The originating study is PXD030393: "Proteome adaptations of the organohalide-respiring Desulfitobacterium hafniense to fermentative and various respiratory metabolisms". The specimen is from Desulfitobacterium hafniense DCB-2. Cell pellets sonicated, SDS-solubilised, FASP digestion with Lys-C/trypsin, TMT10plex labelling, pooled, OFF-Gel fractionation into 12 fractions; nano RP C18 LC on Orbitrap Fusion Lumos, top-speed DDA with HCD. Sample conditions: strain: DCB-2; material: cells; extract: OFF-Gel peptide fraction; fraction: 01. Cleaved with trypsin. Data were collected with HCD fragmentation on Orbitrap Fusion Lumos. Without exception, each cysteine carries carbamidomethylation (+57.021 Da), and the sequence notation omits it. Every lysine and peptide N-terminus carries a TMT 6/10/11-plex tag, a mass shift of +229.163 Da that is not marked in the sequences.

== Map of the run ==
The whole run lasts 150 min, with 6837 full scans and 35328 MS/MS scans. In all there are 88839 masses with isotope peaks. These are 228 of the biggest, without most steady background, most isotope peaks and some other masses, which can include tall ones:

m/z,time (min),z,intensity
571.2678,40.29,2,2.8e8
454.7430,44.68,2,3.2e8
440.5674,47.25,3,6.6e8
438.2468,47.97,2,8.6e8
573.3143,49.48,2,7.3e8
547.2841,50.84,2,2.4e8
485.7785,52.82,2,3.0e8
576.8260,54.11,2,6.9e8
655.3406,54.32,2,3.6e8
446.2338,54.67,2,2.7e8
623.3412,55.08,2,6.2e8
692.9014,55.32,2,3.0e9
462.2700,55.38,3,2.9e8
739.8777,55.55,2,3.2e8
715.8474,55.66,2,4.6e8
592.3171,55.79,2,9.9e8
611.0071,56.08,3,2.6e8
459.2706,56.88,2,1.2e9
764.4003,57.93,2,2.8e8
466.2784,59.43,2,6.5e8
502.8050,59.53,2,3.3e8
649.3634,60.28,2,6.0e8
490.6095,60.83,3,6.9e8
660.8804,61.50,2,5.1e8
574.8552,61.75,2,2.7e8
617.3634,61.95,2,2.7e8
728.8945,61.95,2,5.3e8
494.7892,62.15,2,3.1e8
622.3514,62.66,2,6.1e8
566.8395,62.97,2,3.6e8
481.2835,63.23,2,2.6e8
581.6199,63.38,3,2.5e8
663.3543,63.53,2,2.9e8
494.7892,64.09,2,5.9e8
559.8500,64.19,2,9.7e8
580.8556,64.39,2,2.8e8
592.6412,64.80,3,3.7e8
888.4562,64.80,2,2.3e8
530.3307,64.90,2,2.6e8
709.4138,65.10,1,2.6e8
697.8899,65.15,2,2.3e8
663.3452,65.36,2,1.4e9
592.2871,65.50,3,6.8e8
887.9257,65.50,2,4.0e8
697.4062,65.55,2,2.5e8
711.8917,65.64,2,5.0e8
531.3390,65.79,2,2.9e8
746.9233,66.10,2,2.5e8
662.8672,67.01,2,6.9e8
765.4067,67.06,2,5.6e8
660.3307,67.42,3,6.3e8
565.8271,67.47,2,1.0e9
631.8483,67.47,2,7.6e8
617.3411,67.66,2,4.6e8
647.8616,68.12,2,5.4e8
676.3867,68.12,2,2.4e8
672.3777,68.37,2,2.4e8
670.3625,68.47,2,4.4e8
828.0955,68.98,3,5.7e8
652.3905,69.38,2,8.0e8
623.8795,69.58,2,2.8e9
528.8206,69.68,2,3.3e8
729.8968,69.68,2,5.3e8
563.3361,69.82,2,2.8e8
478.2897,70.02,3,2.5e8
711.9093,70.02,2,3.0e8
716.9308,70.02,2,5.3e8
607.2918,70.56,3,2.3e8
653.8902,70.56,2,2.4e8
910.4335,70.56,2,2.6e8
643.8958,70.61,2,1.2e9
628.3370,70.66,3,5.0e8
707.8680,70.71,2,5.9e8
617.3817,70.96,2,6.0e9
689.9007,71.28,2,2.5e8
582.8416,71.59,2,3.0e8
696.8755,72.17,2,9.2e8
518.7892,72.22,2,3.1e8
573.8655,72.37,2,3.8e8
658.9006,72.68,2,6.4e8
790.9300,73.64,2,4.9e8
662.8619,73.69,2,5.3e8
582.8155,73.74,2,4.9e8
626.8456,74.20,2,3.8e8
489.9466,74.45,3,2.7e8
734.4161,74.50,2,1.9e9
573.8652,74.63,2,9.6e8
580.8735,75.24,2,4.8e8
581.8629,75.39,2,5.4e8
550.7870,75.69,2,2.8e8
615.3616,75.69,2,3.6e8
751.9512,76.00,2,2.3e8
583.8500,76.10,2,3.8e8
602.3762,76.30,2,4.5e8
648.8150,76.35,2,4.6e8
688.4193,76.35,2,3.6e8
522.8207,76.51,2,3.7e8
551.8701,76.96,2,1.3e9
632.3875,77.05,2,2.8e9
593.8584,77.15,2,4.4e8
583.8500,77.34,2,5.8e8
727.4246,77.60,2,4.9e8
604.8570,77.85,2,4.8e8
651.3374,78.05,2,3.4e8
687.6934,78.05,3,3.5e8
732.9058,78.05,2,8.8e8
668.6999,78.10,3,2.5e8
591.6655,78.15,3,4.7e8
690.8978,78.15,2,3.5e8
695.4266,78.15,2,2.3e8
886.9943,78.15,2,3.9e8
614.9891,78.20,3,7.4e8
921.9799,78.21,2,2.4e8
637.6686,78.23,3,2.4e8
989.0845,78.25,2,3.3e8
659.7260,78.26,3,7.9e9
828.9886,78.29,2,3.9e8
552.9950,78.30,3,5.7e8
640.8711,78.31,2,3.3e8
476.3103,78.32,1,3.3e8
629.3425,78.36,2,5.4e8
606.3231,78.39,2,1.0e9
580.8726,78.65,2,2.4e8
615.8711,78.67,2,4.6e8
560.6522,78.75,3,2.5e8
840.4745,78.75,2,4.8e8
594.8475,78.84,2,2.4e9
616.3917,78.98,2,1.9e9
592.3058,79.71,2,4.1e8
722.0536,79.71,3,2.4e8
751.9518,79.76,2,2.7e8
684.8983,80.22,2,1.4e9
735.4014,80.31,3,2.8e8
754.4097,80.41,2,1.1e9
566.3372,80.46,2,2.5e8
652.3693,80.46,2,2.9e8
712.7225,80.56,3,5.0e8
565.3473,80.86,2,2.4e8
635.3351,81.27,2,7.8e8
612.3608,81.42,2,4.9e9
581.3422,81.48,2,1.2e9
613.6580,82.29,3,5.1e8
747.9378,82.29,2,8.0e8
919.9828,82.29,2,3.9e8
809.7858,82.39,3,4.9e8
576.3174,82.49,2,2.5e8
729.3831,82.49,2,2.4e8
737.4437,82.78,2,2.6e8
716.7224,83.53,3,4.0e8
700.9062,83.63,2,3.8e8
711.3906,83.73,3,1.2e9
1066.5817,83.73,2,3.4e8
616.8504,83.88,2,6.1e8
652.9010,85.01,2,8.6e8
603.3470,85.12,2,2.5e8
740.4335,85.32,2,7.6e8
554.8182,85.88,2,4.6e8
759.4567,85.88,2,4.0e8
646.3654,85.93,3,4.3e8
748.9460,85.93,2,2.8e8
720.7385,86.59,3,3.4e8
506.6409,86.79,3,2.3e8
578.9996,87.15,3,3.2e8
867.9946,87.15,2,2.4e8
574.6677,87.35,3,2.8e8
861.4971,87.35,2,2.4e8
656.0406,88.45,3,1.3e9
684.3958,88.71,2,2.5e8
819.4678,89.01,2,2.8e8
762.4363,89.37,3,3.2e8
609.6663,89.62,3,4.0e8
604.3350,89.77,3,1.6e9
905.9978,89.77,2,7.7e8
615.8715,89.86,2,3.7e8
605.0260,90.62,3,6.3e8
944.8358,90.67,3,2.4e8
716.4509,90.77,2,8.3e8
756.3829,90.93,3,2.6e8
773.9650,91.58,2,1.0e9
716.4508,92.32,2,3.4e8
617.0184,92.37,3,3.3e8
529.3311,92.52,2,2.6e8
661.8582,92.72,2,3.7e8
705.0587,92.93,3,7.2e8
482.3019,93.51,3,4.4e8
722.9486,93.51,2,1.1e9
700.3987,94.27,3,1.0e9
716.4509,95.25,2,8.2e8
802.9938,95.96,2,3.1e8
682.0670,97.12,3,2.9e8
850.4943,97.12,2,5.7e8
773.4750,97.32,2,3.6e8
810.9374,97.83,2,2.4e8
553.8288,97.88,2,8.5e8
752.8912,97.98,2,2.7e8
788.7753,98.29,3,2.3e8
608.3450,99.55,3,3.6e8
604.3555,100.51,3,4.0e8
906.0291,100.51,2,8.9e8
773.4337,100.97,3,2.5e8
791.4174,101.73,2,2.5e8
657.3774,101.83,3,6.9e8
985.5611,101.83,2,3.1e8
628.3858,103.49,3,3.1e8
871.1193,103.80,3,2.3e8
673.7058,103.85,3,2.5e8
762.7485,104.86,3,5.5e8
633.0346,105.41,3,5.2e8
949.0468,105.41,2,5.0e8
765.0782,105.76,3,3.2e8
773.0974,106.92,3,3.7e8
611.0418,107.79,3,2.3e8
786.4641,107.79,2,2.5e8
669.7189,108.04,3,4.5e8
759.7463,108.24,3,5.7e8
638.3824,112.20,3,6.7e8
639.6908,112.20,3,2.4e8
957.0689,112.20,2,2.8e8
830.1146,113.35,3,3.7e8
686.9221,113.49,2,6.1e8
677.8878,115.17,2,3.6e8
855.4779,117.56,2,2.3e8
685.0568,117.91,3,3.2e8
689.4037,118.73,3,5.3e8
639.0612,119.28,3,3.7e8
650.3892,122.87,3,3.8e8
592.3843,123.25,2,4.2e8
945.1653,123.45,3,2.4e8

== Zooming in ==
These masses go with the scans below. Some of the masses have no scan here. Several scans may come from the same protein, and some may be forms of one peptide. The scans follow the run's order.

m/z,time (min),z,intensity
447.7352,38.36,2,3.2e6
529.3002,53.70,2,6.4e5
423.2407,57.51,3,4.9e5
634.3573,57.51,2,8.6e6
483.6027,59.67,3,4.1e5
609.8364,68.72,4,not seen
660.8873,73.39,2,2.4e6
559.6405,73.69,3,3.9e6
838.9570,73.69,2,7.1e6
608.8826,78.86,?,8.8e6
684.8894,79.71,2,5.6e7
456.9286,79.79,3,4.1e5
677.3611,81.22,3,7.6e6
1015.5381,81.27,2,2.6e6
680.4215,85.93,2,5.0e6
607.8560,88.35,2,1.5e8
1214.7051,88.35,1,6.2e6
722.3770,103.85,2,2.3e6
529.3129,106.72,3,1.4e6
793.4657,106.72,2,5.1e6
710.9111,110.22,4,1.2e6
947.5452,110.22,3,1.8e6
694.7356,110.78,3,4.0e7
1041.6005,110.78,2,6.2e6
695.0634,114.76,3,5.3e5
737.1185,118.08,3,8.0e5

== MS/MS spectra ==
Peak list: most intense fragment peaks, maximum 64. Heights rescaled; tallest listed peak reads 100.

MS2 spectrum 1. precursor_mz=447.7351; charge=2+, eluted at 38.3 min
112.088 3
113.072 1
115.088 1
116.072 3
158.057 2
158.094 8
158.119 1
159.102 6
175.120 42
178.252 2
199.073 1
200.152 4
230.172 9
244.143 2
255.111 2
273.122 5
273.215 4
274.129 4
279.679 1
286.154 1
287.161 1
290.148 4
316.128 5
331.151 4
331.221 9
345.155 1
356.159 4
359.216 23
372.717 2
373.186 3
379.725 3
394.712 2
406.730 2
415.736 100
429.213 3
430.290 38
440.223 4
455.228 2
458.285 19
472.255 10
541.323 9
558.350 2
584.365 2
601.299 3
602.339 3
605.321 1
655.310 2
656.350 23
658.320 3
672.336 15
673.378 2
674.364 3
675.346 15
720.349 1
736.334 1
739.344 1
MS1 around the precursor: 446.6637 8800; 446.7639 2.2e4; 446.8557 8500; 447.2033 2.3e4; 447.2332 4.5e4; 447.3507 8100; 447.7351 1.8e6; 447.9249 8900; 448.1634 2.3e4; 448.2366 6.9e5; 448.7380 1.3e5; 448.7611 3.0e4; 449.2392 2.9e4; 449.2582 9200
Best hit: no peptide assigned

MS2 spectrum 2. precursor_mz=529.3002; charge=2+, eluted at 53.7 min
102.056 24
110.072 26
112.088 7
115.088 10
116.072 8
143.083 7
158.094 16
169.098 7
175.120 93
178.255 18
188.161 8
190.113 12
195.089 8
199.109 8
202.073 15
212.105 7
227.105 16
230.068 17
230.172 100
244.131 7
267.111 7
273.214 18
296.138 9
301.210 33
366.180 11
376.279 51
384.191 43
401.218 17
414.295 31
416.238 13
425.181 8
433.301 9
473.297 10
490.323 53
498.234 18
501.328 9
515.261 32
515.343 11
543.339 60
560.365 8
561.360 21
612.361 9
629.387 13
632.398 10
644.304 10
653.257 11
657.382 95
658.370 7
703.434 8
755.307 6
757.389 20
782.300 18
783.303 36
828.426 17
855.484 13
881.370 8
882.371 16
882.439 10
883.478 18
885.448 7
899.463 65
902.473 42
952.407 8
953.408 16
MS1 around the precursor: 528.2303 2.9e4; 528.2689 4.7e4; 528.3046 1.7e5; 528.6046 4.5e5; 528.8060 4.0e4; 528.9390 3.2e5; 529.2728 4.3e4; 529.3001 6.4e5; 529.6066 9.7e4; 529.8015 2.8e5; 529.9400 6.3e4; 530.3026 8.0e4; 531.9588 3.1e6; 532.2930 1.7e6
Best hit: ALENPER
Assignment confidence: 0.95
Runners-up: none found
From: Phosphoglycerate kinase (pgk, B8FXW2)
Annotated peaks: intact tag 230.172; b4 657.382; y1 175.120; b3 543.339; y3-NH3 384.191; b1 301.210; y4 515.261; b2 414.295; Imm-E 102.056; y6 757.389; a1 273.214; y4-NH3 498.234; b6 883.478; y3 401.218; y1-NH3 158.094; a4 629.387; a6 855.484; a3 515.343; y5 644.304; Imm-R-NH3 112.088

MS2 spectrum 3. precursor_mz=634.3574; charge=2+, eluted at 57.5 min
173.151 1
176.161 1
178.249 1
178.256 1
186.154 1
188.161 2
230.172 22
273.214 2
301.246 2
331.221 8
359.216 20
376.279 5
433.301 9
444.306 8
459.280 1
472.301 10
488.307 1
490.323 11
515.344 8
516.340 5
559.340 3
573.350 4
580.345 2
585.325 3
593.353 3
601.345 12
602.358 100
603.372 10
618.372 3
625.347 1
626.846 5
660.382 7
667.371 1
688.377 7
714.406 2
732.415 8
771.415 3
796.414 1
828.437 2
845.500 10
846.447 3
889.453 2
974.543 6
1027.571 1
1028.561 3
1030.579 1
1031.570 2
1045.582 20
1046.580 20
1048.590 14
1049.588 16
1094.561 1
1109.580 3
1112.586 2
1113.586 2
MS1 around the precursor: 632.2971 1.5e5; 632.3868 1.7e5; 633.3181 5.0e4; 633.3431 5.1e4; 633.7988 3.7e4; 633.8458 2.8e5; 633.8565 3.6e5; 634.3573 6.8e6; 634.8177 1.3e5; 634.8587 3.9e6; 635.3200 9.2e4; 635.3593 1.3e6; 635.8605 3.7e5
Best hit: EIESM[Oxidation]GK
Assignment confidence: 0.99
Runners-up: none found
From: Phosphoglycerate kinase (pgk, B8FXW2)
Annotated peaks: parent-CH4SO 2+ 602.358; intact tag 230.172; b1 359.216; b3 601.345; y6-CH4SO 845.500; y4-CH4SO 603.372; b2 472.301; y2 433.301; a2 444.306; a1 331.221; y5-CH4SO 732.415; a4 660.382; b4 688.377; y3-CH4SO 516.340; y1 376.279; a3 573.350; b5-CH4SO 771.415; b6-CH4SO 828.437; parent-H2O 2+ 625.347; y5 796.414; y4 667.371

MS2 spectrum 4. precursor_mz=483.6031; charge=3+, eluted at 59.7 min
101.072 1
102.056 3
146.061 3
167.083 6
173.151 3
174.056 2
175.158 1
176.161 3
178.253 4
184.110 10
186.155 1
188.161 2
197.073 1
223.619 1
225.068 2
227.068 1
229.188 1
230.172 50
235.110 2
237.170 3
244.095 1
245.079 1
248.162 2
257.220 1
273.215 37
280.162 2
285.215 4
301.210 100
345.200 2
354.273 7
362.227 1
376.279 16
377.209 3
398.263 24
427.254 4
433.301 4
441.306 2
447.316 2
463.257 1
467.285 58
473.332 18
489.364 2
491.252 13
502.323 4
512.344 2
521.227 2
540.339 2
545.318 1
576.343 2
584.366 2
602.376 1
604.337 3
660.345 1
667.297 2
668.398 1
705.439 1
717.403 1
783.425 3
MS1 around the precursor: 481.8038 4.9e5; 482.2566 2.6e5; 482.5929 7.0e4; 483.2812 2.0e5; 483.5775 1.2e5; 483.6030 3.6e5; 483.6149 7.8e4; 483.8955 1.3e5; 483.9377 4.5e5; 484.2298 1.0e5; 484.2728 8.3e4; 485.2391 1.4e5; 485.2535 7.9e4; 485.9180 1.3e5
Best hit: M[Oxidation]NLQDEPK
Assignment confidence: 0.90
Runners-up: none found
From: Sporulation integral membrane protein YtvI (Dhaf_3703, B8FR32)
Annotated peaks: intact tag 230.172; y2 473.332; y1 376.279; b2 491.252; b2-CH4SO 427.254; y2 2+ 237.170; b1 377.209; b3 604.337; Imm-E 102.056; b5-CH4SO 783.425; a3 576.343; b3-CH4SO 540.339; y3-H2O 584.366; y4 717.403; y3 602.376; b4-CH4SO 668.398; a2 463.257; Imm-Q 101.072

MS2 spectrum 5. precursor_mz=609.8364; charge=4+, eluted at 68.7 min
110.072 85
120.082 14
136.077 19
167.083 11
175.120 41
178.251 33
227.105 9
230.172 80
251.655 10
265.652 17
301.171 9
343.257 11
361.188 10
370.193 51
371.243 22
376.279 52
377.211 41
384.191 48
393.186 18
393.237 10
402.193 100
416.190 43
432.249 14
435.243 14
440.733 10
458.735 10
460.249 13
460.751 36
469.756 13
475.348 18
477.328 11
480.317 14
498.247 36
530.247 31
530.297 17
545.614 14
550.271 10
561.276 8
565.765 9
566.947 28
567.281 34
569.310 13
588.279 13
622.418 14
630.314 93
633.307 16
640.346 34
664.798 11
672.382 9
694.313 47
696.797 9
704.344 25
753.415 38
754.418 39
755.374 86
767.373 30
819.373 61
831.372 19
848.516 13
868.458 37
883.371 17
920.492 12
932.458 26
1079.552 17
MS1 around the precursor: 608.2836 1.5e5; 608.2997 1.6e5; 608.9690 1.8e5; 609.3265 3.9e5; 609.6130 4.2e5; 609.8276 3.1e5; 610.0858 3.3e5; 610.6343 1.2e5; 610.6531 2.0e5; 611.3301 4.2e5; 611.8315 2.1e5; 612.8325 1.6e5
Best hit: YHAEEEKNEPEFVK
Assignment confidence: 0.99
Runners-up: none found
From: Phosphoglycerate kinase (pgk, B8FXW2)
Annotated peaks: Imm-H 110.072; intact tag 230.172; y1 376.279; Imm-Y 136.077; y2 475.348; b2 2+ 265.652; b2 530.297; Imm-F 120.082; y3 622.418; y5 848.516; b1 393.237; b3 2+ 301.171

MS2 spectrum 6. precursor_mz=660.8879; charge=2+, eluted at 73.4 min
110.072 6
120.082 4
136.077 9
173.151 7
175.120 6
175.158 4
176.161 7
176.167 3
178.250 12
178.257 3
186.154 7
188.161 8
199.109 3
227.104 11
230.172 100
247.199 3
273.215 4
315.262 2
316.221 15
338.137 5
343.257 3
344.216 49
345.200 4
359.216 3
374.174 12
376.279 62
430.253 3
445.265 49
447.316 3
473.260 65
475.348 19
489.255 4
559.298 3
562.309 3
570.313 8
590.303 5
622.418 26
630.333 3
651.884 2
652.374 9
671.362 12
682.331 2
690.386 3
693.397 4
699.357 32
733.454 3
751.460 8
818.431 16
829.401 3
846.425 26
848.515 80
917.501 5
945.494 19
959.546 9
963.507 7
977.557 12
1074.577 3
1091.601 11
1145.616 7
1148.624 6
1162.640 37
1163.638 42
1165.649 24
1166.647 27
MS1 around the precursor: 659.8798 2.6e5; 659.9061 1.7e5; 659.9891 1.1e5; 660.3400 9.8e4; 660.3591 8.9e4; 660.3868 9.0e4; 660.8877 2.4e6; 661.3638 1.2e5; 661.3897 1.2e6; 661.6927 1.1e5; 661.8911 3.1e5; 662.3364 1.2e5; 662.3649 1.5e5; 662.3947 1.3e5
Relative to scan 5, this peptide measures about 1115.56 Da lighter. Shared peaks include that scan's y1, y2, y3 and y5.
Best hit: NEPEFVK
Assignment confidence: 0.99
Runners-up: none found
From: Phosphoglycerate kinase (pgk, B8FXW2)
Annotated peaks: intact tag 230.172; y5 848.515; b2 473.260; y1 376.279; b1 344.216; a2 445.265; b4 699.357; y3 622.418; b5 846.425; y2 475.348; b6 945.494; a5 818.431; a1 316.221; y6 977.557; PEF internal 374.174; a4 671.362; EP internal 227.104; y6-H2O 959.546; parent-NH3 2+ 652.374; y4 751.460; b3 570.313; a6 917.501; Imm-F 120.082; EP-CO internal 199.109; b5-NH3 829.401; y4-H2O 733.454; parent-H2O 2+ 651.884; b4-NH3 682.331

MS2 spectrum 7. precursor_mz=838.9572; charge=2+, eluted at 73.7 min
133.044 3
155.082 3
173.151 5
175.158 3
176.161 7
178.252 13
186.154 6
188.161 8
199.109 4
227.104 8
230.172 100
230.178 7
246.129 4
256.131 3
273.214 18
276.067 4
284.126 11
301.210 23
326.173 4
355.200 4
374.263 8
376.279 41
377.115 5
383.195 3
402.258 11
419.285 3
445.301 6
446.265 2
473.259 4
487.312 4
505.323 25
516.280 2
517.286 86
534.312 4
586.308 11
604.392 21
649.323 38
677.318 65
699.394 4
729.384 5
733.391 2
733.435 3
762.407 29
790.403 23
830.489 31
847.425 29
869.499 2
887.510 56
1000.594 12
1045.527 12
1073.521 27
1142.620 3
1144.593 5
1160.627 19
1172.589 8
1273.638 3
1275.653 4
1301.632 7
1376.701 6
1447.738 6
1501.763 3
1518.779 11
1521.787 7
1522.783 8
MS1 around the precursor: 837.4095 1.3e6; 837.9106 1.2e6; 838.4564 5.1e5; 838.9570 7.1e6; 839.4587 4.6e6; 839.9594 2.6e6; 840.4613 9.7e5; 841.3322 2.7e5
Best hit: ATDCIGPEVEK
Assignment confidence: 0.99
Runners-up: none found
From: Phosphoglycerate kinase (pgk, B8FXW2)
Annotated peaks: intact tag 230.172; b3 517.286; b4 677.318; y6 887.510; y1 376.279; a4 649.323; y5 830.489; b6 847.425; a5 762.407; b8 1073.521; y2 505.323; b1 301.210; b5 790.403; y3 604.392; y8 1160.627; a1 273.214; a8 1045.527; y7 1000.594; GPE internal 284.126; b2 402.258; a2 374.263; b9 1172.589; PE internal 227.104; b10 1301.632; y10 1376.701; TDC internal 377.115; a9 1144.593; y9 1275.653; PEV internal 326.173; DC internal 276.067; y2-H2O 487.312; PE-CO internal 199.109; y4 733.435; GP internal 155.082; y8-H2O 1142.620; Imm-C(cam) 133.044; GPEV internal 383.195; a10 1273.638; y6-H2O 869.499

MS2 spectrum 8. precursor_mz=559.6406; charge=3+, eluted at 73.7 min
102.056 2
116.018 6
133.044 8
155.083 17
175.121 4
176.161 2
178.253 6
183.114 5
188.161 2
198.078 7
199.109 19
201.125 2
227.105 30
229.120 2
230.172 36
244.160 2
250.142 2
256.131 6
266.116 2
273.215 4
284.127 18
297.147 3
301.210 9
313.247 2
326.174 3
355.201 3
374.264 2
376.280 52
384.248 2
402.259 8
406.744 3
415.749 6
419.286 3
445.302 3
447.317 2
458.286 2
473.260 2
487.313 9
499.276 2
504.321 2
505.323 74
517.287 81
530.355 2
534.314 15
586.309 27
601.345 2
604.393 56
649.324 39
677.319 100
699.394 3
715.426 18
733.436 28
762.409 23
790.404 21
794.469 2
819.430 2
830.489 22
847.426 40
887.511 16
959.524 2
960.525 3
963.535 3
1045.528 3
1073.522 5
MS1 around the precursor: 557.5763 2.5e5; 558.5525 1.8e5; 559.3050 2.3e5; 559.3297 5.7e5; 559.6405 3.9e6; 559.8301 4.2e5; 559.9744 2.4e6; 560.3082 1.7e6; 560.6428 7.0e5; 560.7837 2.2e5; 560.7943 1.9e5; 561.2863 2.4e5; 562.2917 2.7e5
The same neutral mass as scan 7, in a different charge state and at about the same time. Recurring here: scan 7's b6, b8, y1, y2, y3, y4, y5 and y6.
Best hit: ATDCIGPEVEK
Assignment confidence: 0.99
Runners-up: none found
From: Phosphoglycerate kinase (pgk, B8FXW2)
Annotated peaks: b4 677.319; b3 517.287; y2 505.323; y3 604.393; y1 376.280; b6 847.426; a4 649.324; intact tag 230.172; PE internal 227.105; y4 733.436; a5 762.409; y5 830.489; b5 790.404; PE-CO internal 199.109; GPE internal 284.127; y4-H2O 715.426; GP internal 155.083; y6 887.511; b1 301.210; y2-H2O 487.313; b2 402.259; Imm-C(cam) 133.044; y5 2+ 415.749; b8 1073.522; a1 273.215; PEV internal 326.174; y5-H2O 2+ 406.744; a8 1045.528; Imm-E 102.056; b2-H2O 384.248; EV-CO internal 201.125; y2-H2O 2+ 244.160; GPE-H2O internal 266.116; a6 819.430; EV internal 229.120; b3-H2O 499.276; a2 374.264

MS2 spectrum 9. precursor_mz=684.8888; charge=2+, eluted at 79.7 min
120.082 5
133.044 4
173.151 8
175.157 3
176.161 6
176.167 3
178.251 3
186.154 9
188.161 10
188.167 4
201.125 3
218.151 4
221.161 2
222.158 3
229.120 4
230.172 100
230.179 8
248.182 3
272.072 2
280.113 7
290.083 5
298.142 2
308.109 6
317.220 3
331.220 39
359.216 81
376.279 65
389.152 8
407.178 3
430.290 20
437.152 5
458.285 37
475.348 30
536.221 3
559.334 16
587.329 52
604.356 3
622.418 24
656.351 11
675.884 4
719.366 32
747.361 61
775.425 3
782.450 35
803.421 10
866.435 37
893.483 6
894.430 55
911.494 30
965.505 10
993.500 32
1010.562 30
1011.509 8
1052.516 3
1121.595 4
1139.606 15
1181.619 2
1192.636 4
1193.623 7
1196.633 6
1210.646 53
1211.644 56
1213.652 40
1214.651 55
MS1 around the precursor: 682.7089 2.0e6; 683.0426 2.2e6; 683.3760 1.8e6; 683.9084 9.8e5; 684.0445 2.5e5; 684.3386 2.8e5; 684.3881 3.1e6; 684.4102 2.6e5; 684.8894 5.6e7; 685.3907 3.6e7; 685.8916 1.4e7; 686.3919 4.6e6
Best hit: EVECFVK
Assignment confidence: 0.99
Runners-up: none found
From: Small ribosomal subunit protein uS11 (rpsK, B8G1Z2)
Annotated peaks: intact tag 230.172; b1 359.216; y1 376.279; b4 747.361; b5 894.430; b3 587.329; a1 331.220; a5 866.435; b2 458.285; y4 782.450; b6 993.500; a4 719.366; y2 475.348; y5 911.494; y6 1010.562; y3 622.418; a2 430.290; a3 559.334; a6 965.505; VEC internal 389.152; CF-CO internal 280.113; CF internal 308.109; y5-H2O 893.483; EC internal 290.083; Imm-F 120.082; ECF internal 437.152; parent-H2O 2+ 675.884; Imm-C(cam) 133.044; VE internal 229.120; VECF internal 536.221; CFV internal 407.178; VE-CO internal 201.125; EC-H2O internal 272.072

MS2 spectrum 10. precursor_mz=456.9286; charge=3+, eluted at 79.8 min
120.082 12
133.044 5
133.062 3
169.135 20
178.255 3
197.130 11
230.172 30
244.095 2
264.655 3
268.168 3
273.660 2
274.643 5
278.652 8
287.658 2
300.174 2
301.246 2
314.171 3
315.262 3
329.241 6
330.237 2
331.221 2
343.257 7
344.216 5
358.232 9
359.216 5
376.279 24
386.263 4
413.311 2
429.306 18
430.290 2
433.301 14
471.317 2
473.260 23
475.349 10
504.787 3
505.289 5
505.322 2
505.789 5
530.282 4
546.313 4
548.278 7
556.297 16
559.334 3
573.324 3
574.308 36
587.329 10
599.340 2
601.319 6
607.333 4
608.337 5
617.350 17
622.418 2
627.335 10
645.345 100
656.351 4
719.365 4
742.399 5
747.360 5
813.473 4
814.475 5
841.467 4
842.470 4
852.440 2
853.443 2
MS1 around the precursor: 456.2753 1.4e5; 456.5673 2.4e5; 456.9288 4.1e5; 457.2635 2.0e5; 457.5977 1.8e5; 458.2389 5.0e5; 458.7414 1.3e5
Same neutral mass as scan 9, in a different charge state and at about the same time. Recurring here: scan 9's b1, b3, b4, y1, y2 and y3.
Best hit: EVECFVK
Assignment confidence: 0.90
Runners-up: none found
From: Small ribosomal subunit protein uS11 (rpsK, B8G1Z2)
Annotated peaks: intact tag 230.172; y1 376.279; Imm-F 120.082; y2 475.349; b3 587.329; y6 2+ 505.789; b1 359.216; b4 747.360; Imm-C(cam) 133.044; a4 719.365; a3 559.334; y3 622.418; a2 430.290; a1 331.221

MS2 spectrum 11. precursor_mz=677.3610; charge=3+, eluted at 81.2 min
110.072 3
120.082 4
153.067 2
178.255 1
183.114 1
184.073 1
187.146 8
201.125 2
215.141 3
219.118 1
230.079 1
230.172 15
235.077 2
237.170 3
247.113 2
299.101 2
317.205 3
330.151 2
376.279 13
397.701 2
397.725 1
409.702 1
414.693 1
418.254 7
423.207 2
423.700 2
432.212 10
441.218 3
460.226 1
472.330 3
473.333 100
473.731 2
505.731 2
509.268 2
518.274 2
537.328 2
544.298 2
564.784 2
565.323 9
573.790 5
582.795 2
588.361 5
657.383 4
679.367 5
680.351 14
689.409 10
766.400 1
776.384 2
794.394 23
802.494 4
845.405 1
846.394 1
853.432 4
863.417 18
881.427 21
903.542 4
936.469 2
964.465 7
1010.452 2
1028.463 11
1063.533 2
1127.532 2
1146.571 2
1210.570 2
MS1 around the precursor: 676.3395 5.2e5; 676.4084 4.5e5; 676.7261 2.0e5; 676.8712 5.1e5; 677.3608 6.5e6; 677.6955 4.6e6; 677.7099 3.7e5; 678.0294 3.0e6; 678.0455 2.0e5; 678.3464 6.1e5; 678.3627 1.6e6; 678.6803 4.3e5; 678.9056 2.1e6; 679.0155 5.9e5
Best hit: STFNN[Deamidated]SM[Oxidation]VTITDPK
Assignment confidence: 0.55
Runners-up: STFN[Deamidated]NSM[Oxidation]VTITDPK (prob. 0.45)
From: Small ribosomal subunit protein uS11 (rpsK, B8G1Z2)
Annotated peaks for the first candidate: y2 473.333; b5 794.394; b6 881.427; b6-H2O 863.417; intact tag 230.172; y1 376.279; b7 1028.463; y4 689.409; b3 565.323; TI-CO internal 187.146; b2 418.254; b7-CH4SO 964.465; y3 588.361; b4 679.367; a6 853.432; y6 903.542; y5 802.494; Imm-F 120.082; b1 317.205; y2 2+ 237.170; TI internal 215.141; b9-H2O 1210.570; VT internal 201.125; a3 537.328; b8-CH4SO 1063.533; b8 1127.532; b7-H2O 1010.452; SM[Oxidation] internal 235.077; M[Oxidation]V internal 247.113; b5-H2O 776.384; M[Oxidation]V-CO internal 219.118; VT-H2O internal 183.114; NN[Deamidated] internal 230.079; a5 766.400

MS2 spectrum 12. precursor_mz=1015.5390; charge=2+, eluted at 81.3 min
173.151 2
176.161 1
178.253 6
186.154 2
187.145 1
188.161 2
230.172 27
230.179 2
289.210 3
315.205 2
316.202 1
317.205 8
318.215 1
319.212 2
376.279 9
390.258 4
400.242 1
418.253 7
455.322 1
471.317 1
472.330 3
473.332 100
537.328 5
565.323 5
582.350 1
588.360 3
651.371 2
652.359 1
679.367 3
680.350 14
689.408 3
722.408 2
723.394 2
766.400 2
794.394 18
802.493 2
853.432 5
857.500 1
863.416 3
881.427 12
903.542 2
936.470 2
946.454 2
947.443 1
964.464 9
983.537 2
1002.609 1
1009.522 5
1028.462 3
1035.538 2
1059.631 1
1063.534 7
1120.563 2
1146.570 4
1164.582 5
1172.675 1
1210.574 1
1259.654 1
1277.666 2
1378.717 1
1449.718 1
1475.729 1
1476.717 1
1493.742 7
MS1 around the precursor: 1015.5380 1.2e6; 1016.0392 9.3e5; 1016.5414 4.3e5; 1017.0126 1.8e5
Best hit: STFN[Deamidated]NSM[Oxidation]VTITDPK
Assignment confidence: 0.65
Runners-up: STFNN[Deamidated]SM[Oxidation]VTITDPK (prob. 0.35)
From: Small ribosomal subunit protein uS11 (rpsK, B8G1Z2)
Annotated peaks for the first candidate: y2 473.332; intact tag 230.172; b5 794.394; b4 680.350; b6 881.427; y1 376.279; b7-CH4SO 964.464; b1 317.205; b2 418.253; b12-CH4SO 1493.742; b8-CH4SO 1063.534; b9-CH4SO 1164.582; a3 537.328; a6 853.432; b3 565.323; a2 390.258; b6-H2O 863.416; a1 289.210; y4 689.408; b7 1028.462; y3 588.360; y6 903.542; y5 802.493; a5 766.400; parent-CH4SO 2+ 983.537; b10-CH4SO 1277.666; y2-H2O 455.322; b2-H2O 400.242; y9-CH4SO 1172.675; b9-H2O 1210.574; y7 1002.609; b11-CH4SO 1378.717; a4 652.359

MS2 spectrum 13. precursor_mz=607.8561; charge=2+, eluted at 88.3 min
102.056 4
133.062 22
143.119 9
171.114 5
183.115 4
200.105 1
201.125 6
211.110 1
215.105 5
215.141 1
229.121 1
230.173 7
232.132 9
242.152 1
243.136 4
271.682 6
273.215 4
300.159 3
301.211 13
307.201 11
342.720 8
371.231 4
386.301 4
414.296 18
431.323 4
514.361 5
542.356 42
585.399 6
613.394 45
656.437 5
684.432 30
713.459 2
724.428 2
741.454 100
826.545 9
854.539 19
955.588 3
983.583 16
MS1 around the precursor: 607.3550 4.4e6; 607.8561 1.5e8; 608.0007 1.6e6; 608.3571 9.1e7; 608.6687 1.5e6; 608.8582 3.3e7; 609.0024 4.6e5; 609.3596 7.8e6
Best hit: ALQAAGLEVN
Assignment confidence: 0.99
Runners-up: none found
From: Small ribosomal subunit protein uS11 (rpsK, B8G1Z2)
Annotated peaks: b6 741.454; b4 613.394; b3 542.356; b5 684.432; y1 133.062; b7 854.539; b2 414.296; b8 983.583; b1 301.211; GL-CO internal 143.119; y2 232.132; a7 826.545; intact tag 230.173; EV-CO internal 201.125; a4 585.399; a3 514.361; GL internal 171.114; y2-NH3 215.105; a5 656.437; LE internal 243.136; a1 273.215; Imm-E 102.056; a2 386.301; a8 955.588; GLE internal 300.159; a6 713.459; b6-NH3 724.428; EV-H2O internal 211.110; EV internal 229.121; LQ internal 242.152; QA internal 200.105; LE-CO internal 215.141

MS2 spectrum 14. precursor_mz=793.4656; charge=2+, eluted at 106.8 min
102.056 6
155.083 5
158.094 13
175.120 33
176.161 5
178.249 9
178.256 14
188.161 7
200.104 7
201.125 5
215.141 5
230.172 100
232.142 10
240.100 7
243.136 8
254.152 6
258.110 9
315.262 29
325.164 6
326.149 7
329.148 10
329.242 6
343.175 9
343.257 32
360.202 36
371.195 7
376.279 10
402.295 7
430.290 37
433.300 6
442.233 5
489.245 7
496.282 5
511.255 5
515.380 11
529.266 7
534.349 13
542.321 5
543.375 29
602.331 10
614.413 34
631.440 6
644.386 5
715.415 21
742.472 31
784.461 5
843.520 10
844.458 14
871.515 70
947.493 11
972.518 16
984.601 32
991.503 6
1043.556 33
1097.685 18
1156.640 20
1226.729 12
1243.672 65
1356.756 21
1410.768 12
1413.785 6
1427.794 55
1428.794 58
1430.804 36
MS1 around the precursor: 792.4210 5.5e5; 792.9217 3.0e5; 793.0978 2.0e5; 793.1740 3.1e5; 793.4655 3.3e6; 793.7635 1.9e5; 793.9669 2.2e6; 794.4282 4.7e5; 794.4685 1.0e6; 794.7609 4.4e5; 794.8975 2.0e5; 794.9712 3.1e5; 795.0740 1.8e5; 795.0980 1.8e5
Best hit: LSLAQEILEQGR
Assignment confidence: 0.99
Runners-up: none found
From: Phosphoglycerate kinase (pgk, B8FXW2)
Annotated peaks: intact tag 230.172; b6 871.515; y11 1243.672; b2 430.290; y3 360.202; b4 614.413; y9 1043.556; y1 175.120; b1 343.257; b7 984.601; b5 742.472; a1 315.262; b3 543.375; y6 715.415; y10 1156.640; b8 1097.685; y8 972.518; y7 844.458; y1-NH3 158.094; b9 1226.729; a3 515.380; a6 843.520; y5 602.331; y2 232.142; AQE internal 329.148; y3-NH3 343.175; QE internal 258.110; EI internal 243.136; QE-H2O internal 240.100; a2 402.295; AQ internal 200.104; QEI internal 371.195; y4 489.245; Imm-E 102.056; SL internal 201.125; LAQE internal 442.233; parent-H2O 2+ 784.461; EI-CO internal 215.141

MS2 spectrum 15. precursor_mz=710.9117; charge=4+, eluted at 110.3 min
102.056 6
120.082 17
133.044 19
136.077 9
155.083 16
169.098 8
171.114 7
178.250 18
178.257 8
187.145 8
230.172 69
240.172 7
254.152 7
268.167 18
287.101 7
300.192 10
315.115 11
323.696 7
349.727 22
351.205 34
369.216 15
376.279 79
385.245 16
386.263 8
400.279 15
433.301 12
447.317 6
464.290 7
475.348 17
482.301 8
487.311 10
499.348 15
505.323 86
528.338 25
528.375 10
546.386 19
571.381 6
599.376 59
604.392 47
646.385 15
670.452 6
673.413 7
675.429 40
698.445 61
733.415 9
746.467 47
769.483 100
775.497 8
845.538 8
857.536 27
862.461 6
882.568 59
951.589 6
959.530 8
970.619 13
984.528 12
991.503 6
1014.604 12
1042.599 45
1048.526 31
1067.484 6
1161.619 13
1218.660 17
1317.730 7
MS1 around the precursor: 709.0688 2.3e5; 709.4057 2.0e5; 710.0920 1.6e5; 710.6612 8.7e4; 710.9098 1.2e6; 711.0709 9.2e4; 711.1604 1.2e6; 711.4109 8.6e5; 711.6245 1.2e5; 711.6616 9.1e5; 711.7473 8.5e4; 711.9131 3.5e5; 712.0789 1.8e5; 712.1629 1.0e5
Best hit: VAQAVALCPGLTIVGGGDSVAAVEK
Assignment confidence: 0.99
Runners-up: none found
From: Phosphoglycerate kinase (pgk, B8FXW2)
Annotated peaks: b6 769.483; y2 505.323; y1 376.279; intact tag 230.172; b5 698.445; b7 882.568; b4 599.376; y3 604.392; y5 746.467; b8 1042.599; y4 675.429; b3 528.338; Imm-C(cam) 133.044; PGL internal 268.167; y11 1218.660; PG internal 155.083; GLTI internal 385.245; PGLT internal 369.216; b2 400.279; a8 1014.604; CPG internal 315.115; y2-H2O 487.311; PGLTI internal 482.301; y6 845.538; y12 1317.730; AV internal 171.114; GGGD internal 287.101; a4 571.381; Imm-E 102.056; a5 670.452

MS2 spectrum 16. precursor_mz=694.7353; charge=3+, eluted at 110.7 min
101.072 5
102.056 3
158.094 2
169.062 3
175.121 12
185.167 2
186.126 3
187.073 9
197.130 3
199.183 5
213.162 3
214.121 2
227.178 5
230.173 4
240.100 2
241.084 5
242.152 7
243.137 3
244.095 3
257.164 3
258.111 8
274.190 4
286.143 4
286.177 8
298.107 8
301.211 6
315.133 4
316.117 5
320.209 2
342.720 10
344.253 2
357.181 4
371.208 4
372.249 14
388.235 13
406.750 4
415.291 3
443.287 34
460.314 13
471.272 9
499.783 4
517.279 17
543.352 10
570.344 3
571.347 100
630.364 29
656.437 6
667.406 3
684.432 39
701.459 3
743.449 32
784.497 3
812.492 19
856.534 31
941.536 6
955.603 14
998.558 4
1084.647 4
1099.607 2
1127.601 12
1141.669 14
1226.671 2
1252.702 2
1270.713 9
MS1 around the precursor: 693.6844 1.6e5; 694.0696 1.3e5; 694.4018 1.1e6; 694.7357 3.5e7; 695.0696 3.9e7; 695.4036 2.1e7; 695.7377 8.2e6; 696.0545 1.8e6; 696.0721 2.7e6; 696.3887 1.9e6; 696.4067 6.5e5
Best hit: AAAQLQEGEVLLLENVR
Assignment confidence: 0.99
Runners-up: none found
From: Phosphoglycerate kinase (pgk, B8FXW2)
Annotated peaks: b4 571.347; b5 684.432; b3 443.287; y6 743.449; y7 856.534; y5 630.364; b6 812.492; y4 517.279; b2 372.249; y8 955.603; y10 1141.669; y3 388.235; y1 175.121; b9 1127.601; a4 543.352; EG internal 187.073; y11 1270.713; EGE-H2O internal 298.107; QE internal 258.111; QL internal 242.152; b7 941.536; a5 656.437; b1 301.211; Imm-Q 101.072; LL internal 227.178; LL-CO internal 199.183; EGE internal 316.117; y3-NH3 371.208; intact tag 230.173; b8 998.558; GEV internal 286.143; y2 274.190; QEG internal 315.133; LEN internal 357.181; y9 1084.647; Imm-E 102.056; EG-H2O internal 169.062; b5-NH3 667.406; a3 415.291; y2-NH3 257.164; NV-CO internal 186.126; LE internal 243.137; VL internal 213.162; EN internal 244.095; a6 784.497; a9 1099.607; VL-CO internal 185.167; y1-NH3 158.094; QE-H2O internal 240.100; b10 1226.671; a2 344.253; y11-H2O 1252.702; NV internal 214.121

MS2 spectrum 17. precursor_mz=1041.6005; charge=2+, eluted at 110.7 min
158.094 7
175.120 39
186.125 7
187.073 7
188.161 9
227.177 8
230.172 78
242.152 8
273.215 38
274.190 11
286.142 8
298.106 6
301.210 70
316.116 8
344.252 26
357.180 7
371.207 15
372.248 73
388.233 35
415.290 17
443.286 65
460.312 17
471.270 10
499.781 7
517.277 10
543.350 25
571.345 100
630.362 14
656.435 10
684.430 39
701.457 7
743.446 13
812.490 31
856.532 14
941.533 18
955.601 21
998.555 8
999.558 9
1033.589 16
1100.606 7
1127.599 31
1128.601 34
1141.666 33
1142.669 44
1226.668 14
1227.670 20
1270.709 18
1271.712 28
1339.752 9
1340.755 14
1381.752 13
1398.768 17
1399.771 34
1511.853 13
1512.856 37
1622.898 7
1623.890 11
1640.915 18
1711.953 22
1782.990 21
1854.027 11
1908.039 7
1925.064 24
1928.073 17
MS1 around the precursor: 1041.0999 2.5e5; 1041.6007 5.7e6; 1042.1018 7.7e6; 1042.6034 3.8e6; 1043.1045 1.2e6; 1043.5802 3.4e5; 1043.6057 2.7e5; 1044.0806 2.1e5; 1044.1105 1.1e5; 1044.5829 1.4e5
Same neutral mass as scan 16, in a different charge state and at about the same time. Shared peaks include scan 16's y3, y4, y5, y6, y7, y8, y10 and y11.
Best hit: AAAQLQEGEVLLLENVR
Assignment confidence: 0.99
Runners-up: none found
From: Phosphoglycerate kinase (pgk, B8FXW2)
Annotated peaks: b4 571.345; intact tag 230.172; b2 372.248; b1 301.210; b3 443.286; y10 isotope 1142.669; y1 175.120; b5 684.430; a1 273.215; y3 388.233; b9 isotope 1128.601; y10 1141.666; b6 812.490; b9 1127.599; a2 344.252; a4 543.350; y8 955.601; b10 isotope 1227.670; b7 941.533; y11 1270.709; y12 1398.768; a3 415.290; y3-NH3 371.207; y7 856.532; b10 1226.668; b11 isotope 1340.755; y5 630.362; y13 1511.853; y12-NH3 1381.752; y6 743.446; y2 274.190; y14-NH3 isotope 1623.890; a5 656.435; y4 517.277; b8 isotope 999.558; b11 1339.752; LL internal 227.177; b8 998.555; GEV internal 286.142; QL internal 242.152; EGE internal 316.116; EG internal 187.073; LEN internal 357.180; y14-NH3 1622.898; y1-NH3 158.094; EGE-H2O internal 298.106

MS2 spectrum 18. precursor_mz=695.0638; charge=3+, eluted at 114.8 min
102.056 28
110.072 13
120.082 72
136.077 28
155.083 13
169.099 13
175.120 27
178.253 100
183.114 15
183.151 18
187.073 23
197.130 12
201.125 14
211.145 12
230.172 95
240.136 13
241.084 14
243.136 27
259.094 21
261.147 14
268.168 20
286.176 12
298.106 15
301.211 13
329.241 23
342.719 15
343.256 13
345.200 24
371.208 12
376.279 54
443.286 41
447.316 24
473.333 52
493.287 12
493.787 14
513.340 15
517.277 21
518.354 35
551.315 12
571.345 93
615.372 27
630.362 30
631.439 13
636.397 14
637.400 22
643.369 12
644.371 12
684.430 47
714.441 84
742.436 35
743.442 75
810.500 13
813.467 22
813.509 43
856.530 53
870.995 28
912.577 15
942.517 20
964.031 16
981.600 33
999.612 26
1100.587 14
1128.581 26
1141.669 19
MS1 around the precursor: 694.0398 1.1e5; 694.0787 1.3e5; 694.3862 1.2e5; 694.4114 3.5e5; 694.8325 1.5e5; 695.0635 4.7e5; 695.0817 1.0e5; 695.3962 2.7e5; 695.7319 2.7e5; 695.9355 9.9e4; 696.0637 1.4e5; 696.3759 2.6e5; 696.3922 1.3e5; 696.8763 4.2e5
Relative to scan 17, the neutral mass is about 0.98 Da heavier. Recurring here: that scan's b4, b5, y1, y4, y5, y6, y7 and y10. Moved by the same mass: that scan's b6 to 813.467, b7 to 942.517, b9 to 1128.581.
Best hit: AAAQLQ[Deamidated]EGEVLLLENVR
Assignment confidence: 0.99
Runners-up: none found
From: Phosphoglycerate kinase (pgk, B8FXW2)
Annotated peaks: intact tag 230.172; b4 571.345; y6 743.442; y7 856.530; b5 684.430; b3 443.286; y5 630.362; Imm-E 102.056; y1 175.120; b9 1128.581; b6 813.467; y4 517.277; b7 942.517; y10 1141.669; a9 1100.587; b1 301.211; y3-NH3 371.208

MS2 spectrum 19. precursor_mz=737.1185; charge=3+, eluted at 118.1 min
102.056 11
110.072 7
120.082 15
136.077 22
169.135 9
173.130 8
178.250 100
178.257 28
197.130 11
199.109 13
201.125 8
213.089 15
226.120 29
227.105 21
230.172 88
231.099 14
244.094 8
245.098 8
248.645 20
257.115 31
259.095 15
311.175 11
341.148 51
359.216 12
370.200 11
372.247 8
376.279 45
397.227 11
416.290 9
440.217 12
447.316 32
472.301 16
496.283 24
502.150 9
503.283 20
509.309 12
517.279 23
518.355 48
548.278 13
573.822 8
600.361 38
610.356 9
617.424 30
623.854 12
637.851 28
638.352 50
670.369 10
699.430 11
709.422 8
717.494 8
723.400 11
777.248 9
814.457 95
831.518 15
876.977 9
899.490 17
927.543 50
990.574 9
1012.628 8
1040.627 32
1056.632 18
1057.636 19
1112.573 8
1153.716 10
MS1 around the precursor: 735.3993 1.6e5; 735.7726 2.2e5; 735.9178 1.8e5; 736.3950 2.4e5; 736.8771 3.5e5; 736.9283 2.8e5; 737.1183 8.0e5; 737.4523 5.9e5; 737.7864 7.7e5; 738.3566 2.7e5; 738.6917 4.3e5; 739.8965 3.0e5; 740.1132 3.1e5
Best hit: ELQVDILLPQDVVAAK
Assignment confidence: 0.99
Runners-up: none found
From: Phosphoglycerate kinase (pgk, B8FXW2)
Annotated peaks: b5 814.457; intact tag 230.172; PQD internal 341.148; b6 927.543; y3 518.355; y1 376.279; b3 600.361; b7 1040.627; y2 447.316; y4 617.424; y8 isotope 1057.636; y8 1056.632; b2 472.301; y6 831.518; b1 359.216; PQDV internal 440.217; b4 699.430; Imm-E 102.056; b8 1153.716; a7 1012.628

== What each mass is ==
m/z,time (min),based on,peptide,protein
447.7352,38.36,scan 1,unassigned,-
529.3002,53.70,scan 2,ALENPER,pgk
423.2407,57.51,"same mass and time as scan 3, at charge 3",EIESM[Oxidation]GK,pgk
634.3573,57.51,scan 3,EIESM[Oxidation]GK,pgk
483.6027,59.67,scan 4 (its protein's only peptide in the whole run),M[Oxidation]NLQDEPK,Sporulation integral membrane protein YtvI (B8FR32) (rests on one peptide)
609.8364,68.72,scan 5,YHAEEEKNEPEFVK,pgk
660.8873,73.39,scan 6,NEPEFVK,pgk
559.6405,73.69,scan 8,ATDCIGPEVEK,pgk
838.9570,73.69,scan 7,ATDCIGPEVEK,pgk
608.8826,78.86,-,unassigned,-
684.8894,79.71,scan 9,EVECFVK,rpsK
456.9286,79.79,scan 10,EVECFVK,rpsK
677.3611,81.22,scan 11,STFNN[Deamidated]SM[Oxidation]VTITDPK (site uncertain),rpsK
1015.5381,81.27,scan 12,STFN[Deamidated]NSM[Oxidation]VTITDPK (site uncertain),rpsK
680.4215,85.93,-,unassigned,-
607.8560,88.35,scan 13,ALQAAGLEVN,rpsK
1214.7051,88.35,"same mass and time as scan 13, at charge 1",ALQAAGLEVN,rpsK
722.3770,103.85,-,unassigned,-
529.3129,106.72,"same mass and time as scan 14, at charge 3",LSLAQEILEQGR,pgk
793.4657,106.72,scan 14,LSLAQEILEQGR,pgk
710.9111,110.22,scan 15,VAQAVALCPGLTIVGGGDSVAAVEK,pgk
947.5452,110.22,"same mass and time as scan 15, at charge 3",VAQAVALCPGLTIVGGGDSVAAVEK,pgk
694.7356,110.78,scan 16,AAAQLQEGEVLLLENVR,pgk
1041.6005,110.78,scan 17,AAAQLQEGEVLLLENVR,pgk
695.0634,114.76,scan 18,AAAQLQ[Deamidated]EGEVLLLENVR,pgk
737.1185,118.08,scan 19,ELQVDILLPQDVVAAK,pgk

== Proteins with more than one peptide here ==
- Scans 2, 3, 5, 6, 7, 8, 14, 15, 16, 17, 18 and 19: 9 peptides of Phosphoglycerate kinase (pgk, B8FXW2). These scans cover residues 93-134, 176-189, 245-272 and 336-360 of its 395 residues.
- Scans 9, 10, 11, 12 and 13: 3 peptides of Small ribosomal subunit protein uS11 (rpsK, B8G1Z2). These scans cover residues 25-38, 81-87 and 99-108 of its 129 residues.